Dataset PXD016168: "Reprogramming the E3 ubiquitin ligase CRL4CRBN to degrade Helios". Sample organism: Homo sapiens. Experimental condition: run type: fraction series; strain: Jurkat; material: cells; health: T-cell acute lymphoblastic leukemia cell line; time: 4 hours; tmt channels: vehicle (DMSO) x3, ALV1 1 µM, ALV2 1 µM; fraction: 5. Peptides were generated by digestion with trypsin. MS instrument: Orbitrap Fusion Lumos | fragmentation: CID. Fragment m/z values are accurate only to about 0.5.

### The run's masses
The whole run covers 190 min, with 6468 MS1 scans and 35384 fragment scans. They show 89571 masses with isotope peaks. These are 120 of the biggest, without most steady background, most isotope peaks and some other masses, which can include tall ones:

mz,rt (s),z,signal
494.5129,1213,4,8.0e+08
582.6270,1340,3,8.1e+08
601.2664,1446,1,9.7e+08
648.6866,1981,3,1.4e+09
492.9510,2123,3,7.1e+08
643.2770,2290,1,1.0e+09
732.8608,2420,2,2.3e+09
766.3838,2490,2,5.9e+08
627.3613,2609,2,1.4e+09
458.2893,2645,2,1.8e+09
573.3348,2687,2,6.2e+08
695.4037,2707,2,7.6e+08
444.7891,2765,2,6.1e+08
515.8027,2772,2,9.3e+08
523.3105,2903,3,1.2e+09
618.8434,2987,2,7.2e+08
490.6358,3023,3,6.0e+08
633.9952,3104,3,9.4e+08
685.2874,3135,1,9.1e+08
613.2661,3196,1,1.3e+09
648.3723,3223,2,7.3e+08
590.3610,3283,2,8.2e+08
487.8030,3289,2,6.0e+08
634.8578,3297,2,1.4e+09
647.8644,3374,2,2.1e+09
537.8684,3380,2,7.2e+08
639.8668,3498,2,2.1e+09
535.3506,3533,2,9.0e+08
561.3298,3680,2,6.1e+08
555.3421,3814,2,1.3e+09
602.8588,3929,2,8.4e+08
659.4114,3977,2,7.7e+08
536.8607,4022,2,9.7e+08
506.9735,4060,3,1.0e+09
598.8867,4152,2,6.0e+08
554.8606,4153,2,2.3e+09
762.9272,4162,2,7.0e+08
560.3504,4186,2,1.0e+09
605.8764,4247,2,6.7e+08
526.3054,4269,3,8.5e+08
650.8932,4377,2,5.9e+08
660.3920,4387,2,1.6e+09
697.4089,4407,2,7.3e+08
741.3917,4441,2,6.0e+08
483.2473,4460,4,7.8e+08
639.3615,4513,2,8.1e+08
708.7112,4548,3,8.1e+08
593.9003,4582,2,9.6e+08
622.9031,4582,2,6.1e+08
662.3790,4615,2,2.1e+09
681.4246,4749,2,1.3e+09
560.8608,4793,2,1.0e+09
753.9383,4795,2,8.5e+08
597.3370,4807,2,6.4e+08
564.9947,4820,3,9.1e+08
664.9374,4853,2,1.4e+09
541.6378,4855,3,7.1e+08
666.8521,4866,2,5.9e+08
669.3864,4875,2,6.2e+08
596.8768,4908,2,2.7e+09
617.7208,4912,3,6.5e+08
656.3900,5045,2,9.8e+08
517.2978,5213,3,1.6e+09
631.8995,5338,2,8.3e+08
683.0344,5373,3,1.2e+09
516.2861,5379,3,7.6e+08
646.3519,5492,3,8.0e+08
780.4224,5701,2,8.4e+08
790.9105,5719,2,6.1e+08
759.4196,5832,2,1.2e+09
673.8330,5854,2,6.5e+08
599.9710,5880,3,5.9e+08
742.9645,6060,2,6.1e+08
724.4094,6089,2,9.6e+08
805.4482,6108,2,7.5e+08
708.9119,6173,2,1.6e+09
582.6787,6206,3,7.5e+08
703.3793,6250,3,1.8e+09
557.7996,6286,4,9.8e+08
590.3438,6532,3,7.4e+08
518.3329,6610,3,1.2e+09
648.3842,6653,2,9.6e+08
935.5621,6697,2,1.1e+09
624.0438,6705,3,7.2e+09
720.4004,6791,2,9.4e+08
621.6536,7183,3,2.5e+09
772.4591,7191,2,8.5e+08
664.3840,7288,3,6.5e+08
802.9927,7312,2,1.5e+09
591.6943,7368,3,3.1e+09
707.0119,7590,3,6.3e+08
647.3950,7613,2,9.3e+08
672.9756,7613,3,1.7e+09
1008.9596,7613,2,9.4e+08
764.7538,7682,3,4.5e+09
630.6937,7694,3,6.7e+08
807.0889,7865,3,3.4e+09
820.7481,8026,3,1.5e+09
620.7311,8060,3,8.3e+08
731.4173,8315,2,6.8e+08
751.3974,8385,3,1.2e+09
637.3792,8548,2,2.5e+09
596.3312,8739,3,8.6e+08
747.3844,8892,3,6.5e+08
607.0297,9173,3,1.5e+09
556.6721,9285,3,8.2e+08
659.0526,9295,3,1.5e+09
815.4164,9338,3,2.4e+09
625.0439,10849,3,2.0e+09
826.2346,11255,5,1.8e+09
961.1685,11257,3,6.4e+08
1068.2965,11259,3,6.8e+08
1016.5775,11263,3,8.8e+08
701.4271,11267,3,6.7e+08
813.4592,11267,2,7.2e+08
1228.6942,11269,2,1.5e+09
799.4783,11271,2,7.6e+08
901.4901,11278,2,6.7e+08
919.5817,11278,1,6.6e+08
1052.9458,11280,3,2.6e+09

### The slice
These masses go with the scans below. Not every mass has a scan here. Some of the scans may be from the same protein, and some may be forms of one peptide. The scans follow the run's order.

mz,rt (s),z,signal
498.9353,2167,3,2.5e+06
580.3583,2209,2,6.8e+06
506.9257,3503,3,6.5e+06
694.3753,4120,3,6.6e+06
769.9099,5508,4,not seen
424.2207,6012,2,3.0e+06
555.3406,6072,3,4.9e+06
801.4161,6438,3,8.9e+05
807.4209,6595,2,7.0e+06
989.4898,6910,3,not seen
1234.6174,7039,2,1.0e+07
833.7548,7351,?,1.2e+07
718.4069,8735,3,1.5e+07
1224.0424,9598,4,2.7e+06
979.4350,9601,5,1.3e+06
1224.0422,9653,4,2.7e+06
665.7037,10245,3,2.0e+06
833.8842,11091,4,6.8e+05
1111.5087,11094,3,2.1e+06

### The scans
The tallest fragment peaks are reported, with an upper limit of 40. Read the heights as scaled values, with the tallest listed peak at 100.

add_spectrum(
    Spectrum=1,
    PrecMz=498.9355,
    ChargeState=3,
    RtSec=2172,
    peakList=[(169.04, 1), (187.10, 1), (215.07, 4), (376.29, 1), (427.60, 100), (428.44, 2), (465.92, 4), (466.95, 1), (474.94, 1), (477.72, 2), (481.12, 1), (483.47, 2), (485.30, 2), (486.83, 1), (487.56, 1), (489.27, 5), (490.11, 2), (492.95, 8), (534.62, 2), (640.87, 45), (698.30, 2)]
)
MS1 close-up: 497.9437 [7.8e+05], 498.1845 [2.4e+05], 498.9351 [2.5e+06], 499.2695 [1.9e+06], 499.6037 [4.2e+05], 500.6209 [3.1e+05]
Call: VDPDVAQHWAK[+229.1629], 99%
Protein: NF-kappa-B inhibitor-interacting Ras-like protein 2 (NKIRAS2, Q9NYR9)
Assigned peaks: {"427.60": "y_9(3+)", "640.87": "y_9(2+)", "492.95": "parent-H2O(3+)", "215.07": "b_2", "465.92": "y_10(3+)", "485.30": "y_6(2+)"}

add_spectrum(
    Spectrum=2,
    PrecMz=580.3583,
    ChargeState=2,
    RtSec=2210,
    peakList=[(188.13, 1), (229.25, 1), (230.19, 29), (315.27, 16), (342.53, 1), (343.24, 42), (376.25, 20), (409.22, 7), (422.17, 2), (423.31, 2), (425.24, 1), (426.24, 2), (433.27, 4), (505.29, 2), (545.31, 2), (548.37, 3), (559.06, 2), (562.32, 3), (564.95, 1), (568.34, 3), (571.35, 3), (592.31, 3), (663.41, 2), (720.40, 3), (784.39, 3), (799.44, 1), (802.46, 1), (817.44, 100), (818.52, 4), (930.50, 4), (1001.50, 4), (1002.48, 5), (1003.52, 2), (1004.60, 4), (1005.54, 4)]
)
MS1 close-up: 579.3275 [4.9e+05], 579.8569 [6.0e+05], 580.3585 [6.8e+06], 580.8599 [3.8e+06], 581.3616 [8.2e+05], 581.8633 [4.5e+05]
Call: [+229.1629]-LPGASEK[+229.1629], 99%
Protein: Polynucleotide 5'-hydroxyl-kinase NOL9 (NOL9, Q5SY16)
Assigned peaks: {"817.44": "y_6", "343.24": "b_1", "376.25": "y_1", "315.27": "a_1", "409.22": "y_6(2+)", "818.52": "y_6 iso1", "784.39": "b_6", "592.31": "y_3", "720.40": "y_5", "571.35": "parent-H2O(2+)", "568.34": "b_4", "663.41": "y_4", "423.31": "b_2-NH3", "505.29": "y_2", "799.44": "y_6-H2O"}

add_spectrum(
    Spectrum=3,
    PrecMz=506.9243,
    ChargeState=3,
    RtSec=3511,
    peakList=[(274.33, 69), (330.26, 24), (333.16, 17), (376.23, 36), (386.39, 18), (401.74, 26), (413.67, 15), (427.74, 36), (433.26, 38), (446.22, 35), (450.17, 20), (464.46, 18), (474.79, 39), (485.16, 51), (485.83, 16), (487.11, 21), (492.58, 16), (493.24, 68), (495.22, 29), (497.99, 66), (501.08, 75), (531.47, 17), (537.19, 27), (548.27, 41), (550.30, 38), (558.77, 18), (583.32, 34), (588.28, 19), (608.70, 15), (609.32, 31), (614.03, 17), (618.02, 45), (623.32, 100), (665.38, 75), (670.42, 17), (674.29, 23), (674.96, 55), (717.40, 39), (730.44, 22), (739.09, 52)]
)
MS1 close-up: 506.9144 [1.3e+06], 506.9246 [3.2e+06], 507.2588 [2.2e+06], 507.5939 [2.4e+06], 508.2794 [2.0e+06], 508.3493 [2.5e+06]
Call: [+229.1629]-MLNEHDFEVR, 99%
Protein: Breast cancer type 1 susceptibility protein (BRCA1, P38398)
Assigned peaks: {"623.32": "b_8(2+)", "665.38": "y_5", "501.08": "parent-H2O(3+)", "274.33": "y_2", "485.16": "b_6(2+)", "717.40": "b_4", "550.30": "y_4", "427.74": "b_5(2+)", "401.74": "y_6(2+)", "588.28": "b_3", "558.77": "b_7(2+)"}

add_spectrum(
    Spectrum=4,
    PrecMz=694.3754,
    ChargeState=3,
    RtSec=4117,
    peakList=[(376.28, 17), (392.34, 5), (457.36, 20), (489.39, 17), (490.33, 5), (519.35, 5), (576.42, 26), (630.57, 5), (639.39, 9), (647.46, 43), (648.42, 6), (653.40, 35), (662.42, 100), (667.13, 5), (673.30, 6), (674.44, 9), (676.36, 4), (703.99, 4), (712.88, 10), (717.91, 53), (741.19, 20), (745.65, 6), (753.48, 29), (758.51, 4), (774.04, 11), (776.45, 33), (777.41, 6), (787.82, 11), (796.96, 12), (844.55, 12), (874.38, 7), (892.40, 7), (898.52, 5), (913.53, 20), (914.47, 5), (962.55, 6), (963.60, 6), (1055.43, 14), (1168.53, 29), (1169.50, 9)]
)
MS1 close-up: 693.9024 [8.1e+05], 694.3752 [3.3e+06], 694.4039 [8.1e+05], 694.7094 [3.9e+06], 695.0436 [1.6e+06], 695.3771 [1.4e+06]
Call: [+229.1629]-AVASSC[+57.0215]SYLHEASLK[+229.1629], 99%
Protein: Protein AMN1 homolog (AMN1, Q8IY45)
Assigned peaks: {"717.91": "b_11(2+)", "647.46": "y_4", "653.40": "b_10(2+)", "776.45": "y_5", "1168.53": "b_9", "753.48": "b_12(2+) or y_11-H2O(2+)", "576.42": "y_3", "913.53": "y_6", "457.36": "y_6(2+)", "376.28": "y_1", "489.39": "y_2", "1055.43": "b_8", "844.55": "b_14-H2O(2+)", "796.96": "b_13(2+) or y_12-H2O(2+)", "787.82": "b_13-H2O(2+)", "1169.50": "b_9 iso1", "892.40": "b_7", "874.38": "b_7-H2O", "648.42": "y_4 iso1", "519.35": "b_8-H2O(2+)", "914.47": "y_6 iso1", "490.33": "y_2 iso1", "758.51": "y_5-H2O"}

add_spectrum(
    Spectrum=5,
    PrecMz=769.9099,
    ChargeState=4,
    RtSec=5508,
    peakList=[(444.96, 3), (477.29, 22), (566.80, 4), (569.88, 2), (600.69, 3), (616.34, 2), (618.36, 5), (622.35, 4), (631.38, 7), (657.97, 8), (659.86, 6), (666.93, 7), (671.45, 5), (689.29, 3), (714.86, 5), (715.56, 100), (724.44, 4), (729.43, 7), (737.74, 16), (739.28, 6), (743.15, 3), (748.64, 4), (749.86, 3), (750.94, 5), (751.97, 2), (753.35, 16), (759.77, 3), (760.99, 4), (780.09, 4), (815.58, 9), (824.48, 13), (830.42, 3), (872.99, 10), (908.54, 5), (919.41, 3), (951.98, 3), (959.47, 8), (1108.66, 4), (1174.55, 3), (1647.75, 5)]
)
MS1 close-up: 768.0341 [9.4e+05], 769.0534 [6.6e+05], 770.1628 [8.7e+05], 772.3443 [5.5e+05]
Call: [+229.1629]-GSLEITESQSADAEPPPPPK[+229.1629]PDLSR, 99%
Protein: Palmitoyltransferase ZDHHC5 (ZDHHC5, Q9C0B5)
Assigned peaks: {"715.56": "b_12-H2O(2+) or y_11(2+)", "824.48": "b_14(2+)", "872.99": "y_14(2+) or b_15(2+)", "815.58": "y_13(2+) or b_14-H2O(2+)", "657.97": "y_10-H2O(2+) or b_11-H2O(2+)", "959.47": "b_7", "729.43": "b_5", "908.54": "y_15(2+)", "750.94": "b_13-H2O(2+)", "618.36": "y_9(2+)", "1647.75": "b_14", "724.44": "b_12(2+)", "780.09": "y_12(2+)", "830.42": "b_6", "759.77": "b_13(2+)", "951.98": "y_16(2+)", "616.34": "b_4", "569.88": "y_8(2+)"}

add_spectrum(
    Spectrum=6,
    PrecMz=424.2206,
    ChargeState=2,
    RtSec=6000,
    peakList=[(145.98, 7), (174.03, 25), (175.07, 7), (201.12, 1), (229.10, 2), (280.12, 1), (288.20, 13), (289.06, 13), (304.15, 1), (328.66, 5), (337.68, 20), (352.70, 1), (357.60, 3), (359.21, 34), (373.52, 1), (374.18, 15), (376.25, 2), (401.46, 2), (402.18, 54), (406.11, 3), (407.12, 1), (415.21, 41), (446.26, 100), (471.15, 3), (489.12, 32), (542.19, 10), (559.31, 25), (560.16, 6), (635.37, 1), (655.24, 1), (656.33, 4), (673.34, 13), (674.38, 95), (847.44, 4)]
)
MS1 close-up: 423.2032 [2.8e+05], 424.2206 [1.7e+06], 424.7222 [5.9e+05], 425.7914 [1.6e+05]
Call: [+42.0106]-MDLSALR, 99%
Protein: Breast cancer type 1 susceptibility protein (BRCA1, P38398)
Assigned peaks: {"446.26": "y_4", "674.38": "y_6", "402.18": "b_3", "415.21": "parent-H2O(2+)", "359.21": "y_3", "489.12": "b_4", "559.31": "y_5", "174.03": "b_1", "337.68": "y_6(2+)", "374.18": "a_3", "289.06": "b_2", "673.34": "b_6", "288.20": "y_2", "542.19": "b_5-H2O", "175.07": "y_1", "145.98": "a_1", "328.66": "y_6-H2O(2+)", "656.33": "y_6-H2O", "471.15": "b_4-H2O", "655.24": "b_6-H2O"}

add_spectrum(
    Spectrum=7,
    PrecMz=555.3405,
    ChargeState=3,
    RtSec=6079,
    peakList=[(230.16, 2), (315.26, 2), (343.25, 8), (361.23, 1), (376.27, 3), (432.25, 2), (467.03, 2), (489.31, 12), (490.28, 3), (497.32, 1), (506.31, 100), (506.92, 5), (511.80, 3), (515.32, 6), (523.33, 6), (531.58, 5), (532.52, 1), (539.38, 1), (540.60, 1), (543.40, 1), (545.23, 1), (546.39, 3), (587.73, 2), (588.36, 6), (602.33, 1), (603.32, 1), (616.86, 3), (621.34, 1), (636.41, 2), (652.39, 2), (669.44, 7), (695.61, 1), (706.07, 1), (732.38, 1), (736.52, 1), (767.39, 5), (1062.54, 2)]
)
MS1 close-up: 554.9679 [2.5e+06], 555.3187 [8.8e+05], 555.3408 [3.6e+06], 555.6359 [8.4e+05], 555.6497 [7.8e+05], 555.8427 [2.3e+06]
Call: [+229.1629]-FSQLVEELLK[+229.1629], 90%
Protein: Breast cancer type 1 susceptibility protein (BRCA1, P38398)
Assigned peaks: {"489.31": "y_2", "588.36": "b_8(2+)", "376.27": "y_1", "490.28": "y_2 iso1"}

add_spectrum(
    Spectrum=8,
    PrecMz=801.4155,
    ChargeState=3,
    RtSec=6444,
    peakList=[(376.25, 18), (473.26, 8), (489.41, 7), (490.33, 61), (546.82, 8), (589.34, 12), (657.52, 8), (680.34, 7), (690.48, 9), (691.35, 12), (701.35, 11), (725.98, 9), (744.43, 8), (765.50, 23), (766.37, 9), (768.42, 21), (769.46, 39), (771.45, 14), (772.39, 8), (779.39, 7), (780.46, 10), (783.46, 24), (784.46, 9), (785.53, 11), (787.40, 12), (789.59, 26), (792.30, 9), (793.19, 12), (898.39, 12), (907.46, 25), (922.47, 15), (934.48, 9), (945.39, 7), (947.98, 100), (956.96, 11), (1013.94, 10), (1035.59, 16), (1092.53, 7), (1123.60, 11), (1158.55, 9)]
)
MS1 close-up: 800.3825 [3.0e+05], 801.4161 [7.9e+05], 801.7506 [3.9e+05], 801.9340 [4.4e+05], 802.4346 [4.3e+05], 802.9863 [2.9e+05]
Call: [+229.1629]-TSVYIELGSDSSEDTVNK[+229.1629], 99%
Protein: Breast cancer type 1 susceptibility protein (BRCA1, P38398)
Assigned peaks: {"947.98": "b_16-H2O(2+)", "490.33": "y_2", "907.46": "b_15(2+)", "376.25": "y_1", "1035.59": "b_7", "922.47": "b_6", "898.39": "b_15-H2O(2+)", "589.34": "y_3", "787.40": "y_5-H2O", "691.35": "b_11(2+)", "956.96": "b_16(2+)", "1013.94": "b_17(2+)", "934.48": "y_6", "725.98": "b_12-H2O(2+)", "690.48": "y_4", "473.26": "y_2-NH3", "546.82": "b_8(2+)", "489.41": "a_3", "680.34": "b_4", "1092.53": "b_8"}

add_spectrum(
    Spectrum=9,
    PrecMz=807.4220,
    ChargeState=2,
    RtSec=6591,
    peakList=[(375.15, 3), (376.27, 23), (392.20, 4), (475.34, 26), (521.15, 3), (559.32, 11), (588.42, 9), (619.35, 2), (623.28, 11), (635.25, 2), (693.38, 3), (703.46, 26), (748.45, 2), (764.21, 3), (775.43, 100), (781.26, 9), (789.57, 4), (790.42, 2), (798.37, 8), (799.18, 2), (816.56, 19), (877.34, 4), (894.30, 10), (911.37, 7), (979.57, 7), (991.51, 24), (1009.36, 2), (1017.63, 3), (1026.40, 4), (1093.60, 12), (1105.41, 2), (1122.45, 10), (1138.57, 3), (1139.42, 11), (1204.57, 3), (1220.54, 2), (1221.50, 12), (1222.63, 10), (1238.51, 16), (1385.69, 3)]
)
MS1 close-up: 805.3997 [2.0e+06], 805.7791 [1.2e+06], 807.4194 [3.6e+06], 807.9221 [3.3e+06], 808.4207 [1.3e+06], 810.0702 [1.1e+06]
Call: NNYENYIDIVK[+229.1629], 99%
Protein: Polynucleotide 5'-hydroxyl-kinase NOL9 (NOL9, Q5SY16)
Assigned peaks: {"475.34": "y_2", "703.46": "y_4", "376.27": "y_1", "816.56": "y_5", "1238.51": "b_10", "1093.60": "y_7", "1221.50": "b_10-NH3", "1139.42": "b_9", "894.30": "b_7-NH3", "1122.45": "b_9-NH3", "1222.63": "y_8", "588.42": "y_3", "781.26": "b_6-NH3", "979.57": "y_6", "911.37": "b_7", "1026.40": "b_8", "392.20": "b_3", "521.15": "b_4", "1385.69": "y_9", "375.15": "b_3-NH3", "1204.57": "y_8-H2O", "693.38": "y_9(2+)", "1220.54": "b_10-H2O", "1009.36": "b_8-NH3", "635.25": "b_5"}

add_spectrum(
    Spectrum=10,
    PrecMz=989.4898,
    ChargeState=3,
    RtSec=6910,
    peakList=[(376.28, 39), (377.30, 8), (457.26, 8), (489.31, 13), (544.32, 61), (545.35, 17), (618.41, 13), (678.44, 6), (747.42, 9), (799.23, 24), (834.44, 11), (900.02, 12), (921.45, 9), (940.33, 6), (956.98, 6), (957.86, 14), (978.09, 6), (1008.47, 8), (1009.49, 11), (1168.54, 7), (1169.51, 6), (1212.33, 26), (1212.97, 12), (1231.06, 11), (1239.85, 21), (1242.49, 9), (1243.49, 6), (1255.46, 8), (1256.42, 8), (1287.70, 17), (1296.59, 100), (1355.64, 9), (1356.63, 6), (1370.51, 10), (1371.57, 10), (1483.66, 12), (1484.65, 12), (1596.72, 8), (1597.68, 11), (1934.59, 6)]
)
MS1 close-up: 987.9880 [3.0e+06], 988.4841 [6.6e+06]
Call: [+229.1629]-NLSPPNC[+57.0215]TELQIDSC[+57.0215]SSSEEIK[+229.1629], 99%
Protein: Breast cancer type 1 susceptibility protein (BRCA1, P38398)
Assigned peaks: {"1296.59": "b_21(2+)", "544.32": "b_3", "376.28": "y_1", "1212.33": "y_19(2+)", "799.23": "b_12(2+)", "1239.85": "b_20(2+)", "545.35": "b_3 iso1", "489.31": "y_2", "618.41": "y_3", "900.02": "b_14(2+)", "1483.66": "y_11 or b_11", "834.44": "y_5", "1371.57": "y_10 iso1", "1370.51": "y_10", "921.45": "y_6", "1355.64": "b_10", "1242.49": "b_9", "747.42": "y_4", "457.26": "b_2", "1008.47": "y_7", "377.30": "y_1 iso1", "1596.72": "b_12", "1168.54": "y_8", "1356.63": "b_10 iso1", "1243.49": "b_9 iso1", "978.09": "y_15(2+)", "1169.51": "y_8 iso1", "678.44": "b_10(2+)"}

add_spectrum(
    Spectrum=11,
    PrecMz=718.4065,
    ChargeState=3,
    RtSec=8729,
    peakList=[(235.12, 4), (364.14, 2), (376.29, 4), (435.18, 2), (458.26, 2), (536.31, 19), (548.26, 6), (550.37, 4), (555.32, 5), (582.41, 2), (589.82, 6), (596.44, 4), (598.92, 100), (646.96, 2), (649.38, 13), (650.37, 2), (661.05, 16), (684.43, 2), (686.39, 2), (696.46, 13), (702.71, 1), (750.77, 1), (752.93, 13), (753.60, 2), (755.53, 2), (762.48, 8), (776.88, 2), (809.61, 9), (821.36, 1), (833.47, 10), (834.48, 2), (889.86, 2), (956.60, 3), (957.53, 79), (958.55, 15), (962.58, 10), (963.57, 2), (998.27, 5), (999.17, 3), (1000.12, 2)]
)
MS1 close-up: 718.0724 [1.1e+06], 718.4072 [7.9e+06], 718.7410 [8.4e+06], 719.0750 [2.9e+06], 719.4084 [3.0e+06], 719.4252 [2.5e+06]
Call: [+229.1629]-IDLLASDPHEALIC[+57.0215]K[+229.1629], 99%
Protein: Breast cancer type 1 susceptibility protein (BRCA1, P38398)
Assigned peaks: {"598.92": "y_8(2+)", "957.53": "b_7", "536.31": "y_2", "661.05": "b_10(2+)", "958.55": "b_7 iso1", "696.46": "b_11(2+)", "752.93": "b_12(2+)", "649.38": "y_3", "833.47": "y_5", "962.58": "y_6", "809.61": "b_13(2+)", "762.48": "y_4", "589.82": "y_8-H2O(2+)", "376.29": "y_1", "550.37": "y_7(2+)", "596.44": "b_9(2+)", "684.43": "b_4", "650.37": "y_3 iso1", "834.48": "y_5 iso1", "458.26": "b_2", "963.57": "y_6 iso1", "755.53": "b_5"}

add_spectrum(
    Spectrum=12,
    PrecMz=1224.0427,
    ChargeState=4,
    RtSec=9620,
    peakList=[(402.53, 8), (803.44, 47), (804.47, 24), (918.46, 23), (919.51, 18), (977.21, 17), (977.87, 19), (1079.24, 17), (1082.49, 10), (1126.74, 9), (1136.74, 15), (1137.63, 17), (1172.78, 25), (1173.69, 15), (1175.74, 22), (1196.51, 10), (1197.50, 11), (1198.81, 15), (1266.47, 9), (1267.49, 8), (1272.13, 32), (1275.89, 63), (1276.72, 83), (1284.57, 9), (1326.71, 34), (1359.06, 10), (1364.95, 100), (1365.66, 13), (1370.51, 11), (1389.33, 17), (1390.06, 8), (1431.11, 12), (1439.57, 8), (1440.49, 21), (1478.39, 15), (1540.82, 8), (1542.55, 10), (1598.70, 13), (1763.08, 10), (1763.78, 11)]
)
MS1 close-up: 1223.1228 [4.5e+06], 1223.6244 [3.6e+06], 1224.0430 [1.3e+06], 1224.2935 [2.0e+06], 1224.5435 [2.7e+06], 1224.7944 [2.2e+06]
Call: [+229.1629]-LDHVNIVHYNGC[+57.0215]WDGFDYDPETSDDSLESSDYDPENSK[+229.1629], 90%
Protein: Interferon-induced, double-stranded RNA-activated protein kinase (EIF2AK2, P19525)
Assigned peaks: {"1275.89": "b_19(2+)", "803.44": "y_5", "1172.78": "y_19(2+)", "804.47": "y_5 iso1", "918.46": "y_6", "977.21": "b_14(2+)", "1079.24": "b_16(2+)", "1136.74": "b_17(2+)", "1370.51": "y_10", "1196.51": "y_8", "1266.47": "b_19-H2O(2+) or y_9-NH3", "1439.57": "b_22(2+) or b_35(3+)", "402.53": "y_5(2+)"}

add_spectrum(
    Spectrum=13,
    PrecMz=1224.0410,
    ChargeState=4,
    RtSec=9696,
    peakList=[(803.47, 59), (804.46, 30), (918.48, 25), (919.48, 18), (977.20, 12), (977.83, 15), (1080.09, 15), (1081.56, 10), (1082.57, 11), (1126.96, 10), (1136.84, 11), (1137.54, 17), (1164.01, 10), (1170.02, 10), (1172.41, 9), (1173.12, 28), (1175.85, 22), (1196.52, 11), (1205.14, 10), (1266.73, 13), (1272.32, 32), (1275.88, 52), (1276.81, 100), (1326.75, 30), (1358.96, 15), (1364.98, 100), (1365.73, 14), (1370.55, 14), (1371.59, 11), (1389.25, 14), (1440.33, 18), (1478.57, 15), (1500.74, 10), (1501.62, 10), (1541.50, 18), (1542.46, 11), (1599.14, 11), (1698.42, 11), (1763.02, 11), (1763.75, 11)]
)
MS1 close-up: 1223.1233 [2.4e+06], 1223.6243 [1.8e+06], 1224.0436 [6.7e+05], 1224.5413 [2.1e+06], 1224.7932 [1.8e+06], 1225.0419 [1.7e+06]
The same precursor as scan 12. The peaks in common include scan 12's b_14(2+), b_17(2+), b_19(2+), y_5, y_6, y_8, y_10 and y_19(2+).
Call: [+229.1629]-LDHVNIVHYNGC[+57.0215]WDGFDYDPETSDDSLESSDYDPENSK[+229.1629], 60%
Protein: Interferon-induced, double-stranded RNA-activated protein kinase (EIF2AK2, P19525), if the peptide is right
Assigned peaks: {"803.47": "y_5", "1275.88": "b_19(2+)", "804.46": "y_5 iso1", "918.48": "y_6", "1370.55": "y_10", "977.20": "b_14(2+)", "1136.84": "b_17(2+)", "1371.59": "y_10 iso1", "1196.52": "y_8", "1081.56": "y_7", "1172.41": "y_19(2+)"}

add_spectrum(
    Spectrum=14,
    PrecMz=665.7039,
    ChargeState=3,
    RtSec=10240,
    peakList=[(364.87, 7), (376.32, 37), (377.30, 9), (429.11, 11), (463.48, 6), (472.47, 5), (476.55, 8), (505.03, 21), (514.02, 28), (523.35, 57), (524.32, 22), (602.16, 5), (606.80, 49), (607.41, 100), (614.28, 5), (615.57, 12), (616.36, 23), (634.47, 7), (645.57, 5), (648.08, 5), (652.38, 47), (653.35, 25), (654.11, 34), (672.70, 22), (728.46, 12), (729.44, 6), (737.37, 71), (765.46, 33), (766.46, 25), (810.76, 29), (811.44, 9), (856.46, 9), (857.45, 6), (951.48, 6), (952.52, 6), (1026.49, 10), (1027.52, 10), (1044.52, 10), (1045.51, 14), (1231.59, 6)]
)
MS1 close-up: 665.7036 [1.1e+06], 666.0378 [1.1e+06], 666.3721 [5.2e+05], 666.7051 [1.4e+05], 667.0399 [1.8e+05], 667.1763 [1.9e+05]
Call: [+229.1629]-GAQEIQSTWLEFK[+229.1629], 99%
Protein: BLOC-3 complex member HPS1 (HPS1, Q92902)
Assigned peaks: {"737.37": "b_11(2+)", "523.35": "y_2", "606.80": "b_9-H2O(2+)", "652.38": "y_3", "376.32": "y_1", "765.46": "y_4", "810.76": "b_12(2+) or y_11-H2O(2+)", "514.02": "b_8-H2O(2+)", "653.35": "y_3 iso1", "672.70": "b_10(2+)", "524.32": "y_2 iso1", "728.46": "b_5", "429.11": "b_6(2+)", "1044.52": "b_8", "1026.49": "b_8-H2O", "377.30": "y_1 iso1", "856.46": "b_6", "476.55": "y_5(2+)", "364.87": "b_5(2+)", "463.48": "b_7-H2O(2+)", "729.44": "b_5 iso1", "857.45": "b_6 iso1", "951.48": "y_5", "472.47": "b_7(2+)"}

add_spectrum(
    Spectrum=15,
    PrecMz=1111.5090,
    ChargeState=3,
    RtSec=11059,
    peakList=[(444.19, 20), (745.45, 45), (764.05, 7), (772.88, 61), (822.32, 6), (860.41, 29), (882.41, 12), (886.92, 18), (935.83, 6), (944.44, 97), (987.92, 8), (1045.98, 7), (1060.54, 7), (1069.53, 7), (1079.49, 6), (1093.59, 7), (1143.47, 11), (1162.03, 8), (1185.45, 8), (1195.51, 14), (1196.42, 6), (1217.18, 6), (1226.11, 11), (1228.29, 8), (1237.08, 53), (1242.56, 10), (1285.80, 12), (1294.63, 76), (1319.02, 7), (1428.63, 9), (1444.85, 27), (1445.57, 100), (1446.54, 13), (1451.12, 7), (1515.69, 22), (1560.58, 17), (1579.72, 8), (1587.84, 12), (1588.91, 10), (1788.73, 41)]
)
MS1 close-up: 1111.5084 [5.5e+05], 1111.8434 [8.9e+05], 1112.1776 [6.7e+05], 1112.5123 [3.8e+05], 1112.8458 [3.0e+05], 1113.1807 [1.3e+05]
Call: [+229.1629]-VDWDDRWINDVEDSYGQQWTYEQR, 99%
Protein: Sodium/potassium-transporting ATPase subunit alpha-1 (ATP1A1, P05023)
Assigned peaks: {"1445.57": "y_11", "944.44": "b_13(2+)", "1294.63": "y_20(2+)", "772.88": "b_10(2+)", "1237.08": "y_19(2+)", "745.45": "b_4", "1788.73": "y_14", "860.41": "b_5", "1444.85": "y_22(2+)", "1515.69": "b_22(2+)", "444.19": "b_2", "886.92": "b_12(2+)", "1560.58": "y_12", "1195.51": "y_9", "1446.54": "y_11 iso1", "882.41": "y_6", "1285.80": "y_20-H2O(2+)", "1226.11": "b_18(2+)", "1428.63": "y_11-NH3", "1228.29": "y_19-H2O(2+)", "1162.03": "b_17(2+)", "987.92": "b_14(2+)", "1579.72": "b_23(2+)", "1185.45": "b_7-NH3", "1451.12": "b_21(2+)", "1069.53": "b_15(2+)", "1319.02": "b_19(2+)", "1060.54": "b_15-H2O(2+)", "1217.18": "b_18-H2O(2+)", "1196.42": "y_9 iso1", "822.32": "b_11(2+)"}

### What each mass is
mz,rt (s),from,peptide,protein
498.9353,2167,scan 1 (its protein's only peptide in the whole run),VDPDVAQHWAK[+229.1629],NKIRAS2 (rests on one peptide)
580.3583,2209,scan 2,[+229.1629]-LPGASEK[+229.1629],NOL9
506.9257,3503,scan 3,[+229.1629]-MLNEHDFEVR,BRCA1
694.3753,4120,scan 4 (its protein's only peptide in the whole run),[+229.1629]-AVASSC[+57.0215]SYLHEASLK[+229.1629],AMN1 (rests on one peptide)
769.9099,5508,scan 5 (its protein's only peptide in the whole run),[+229.1629]-GSLEITESQSADAEPPPPPK[+229.1629]PDLSR,ZDHHC5 (rests on one peptide)
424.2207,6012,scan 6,[+42.0106]-MDLSALR,BRCA1
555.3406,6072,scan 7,[+229.1629]-FSQLVEELLK[+229.1629],BRCA1
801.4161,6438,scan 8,[+229.1629]-TSVYIELGSDSSEDTVNK[+229.1629],BRCA1
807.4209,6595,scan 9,NNYENYIDIVK[+229.1629],NOL9
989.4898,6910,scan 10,[+229.1629]-NLSPPNC[+57.0215]TELQIDSC[+57.0215]SSSEEIK[+229.1629],BRCA1
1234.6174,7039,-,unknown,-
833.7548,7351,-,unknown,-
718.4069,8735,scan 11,[+229.1629]-IDLLASDPHEALIC[+57.0215]K[+229.1629],BRCA1
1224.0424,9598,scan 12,[+229.1629]-LDHVNIVHYNGC[+57.0215]WDGFDYDPETSDDSLESSDYDPENSK[+229.1629],EIF2AK2
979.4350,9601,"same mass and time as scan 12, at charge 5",[+229.1629]-LDHVNIVHYNGC[+57.0215]WDGFDYDPETSDDSLESSDYDPENSK[+229.1629],EIF2AK2
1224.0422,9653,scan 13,[+229.1629]-LDHVNIVHYNGC[+57.0215]WDGFDYDPETSDDSLESSDYDPENSK[+229.1629] (uncertain),"EIF2AK2, if the peptide is right"
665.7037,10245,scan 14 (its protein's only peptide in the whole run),[+229.1629]-GAQEIQSTWLEFK[+229.1629],HPS1 (rests on one peptide)
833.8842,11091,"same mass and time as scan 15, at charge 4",[+229.1629]-VDWDDRWINDVEDSYGQQWTYEQR,ATP1A1
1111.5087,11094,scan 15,[+229.1629]-VDWDDRWINDVEDSYGQQWTYEQR,ATP1A1

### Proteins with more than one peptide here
- Scans 2 and 9: 2 peptides of Polynucleotide 5'-hydroxyl-kinase NOL9 (NOL9, Q5SY16). These scans cover residues 381-391 and 671-677 of its 702 residues.
- Scans 3, 6, 7, 8, 10 and 11: 6 peptides of Breast cancer type 1 susceptibility protein (BRCA1, P38398). These scans cover residues 1-7, 79-88, 176-193, 429-443, 630-651 and 1728-1737 of its 1863 residues.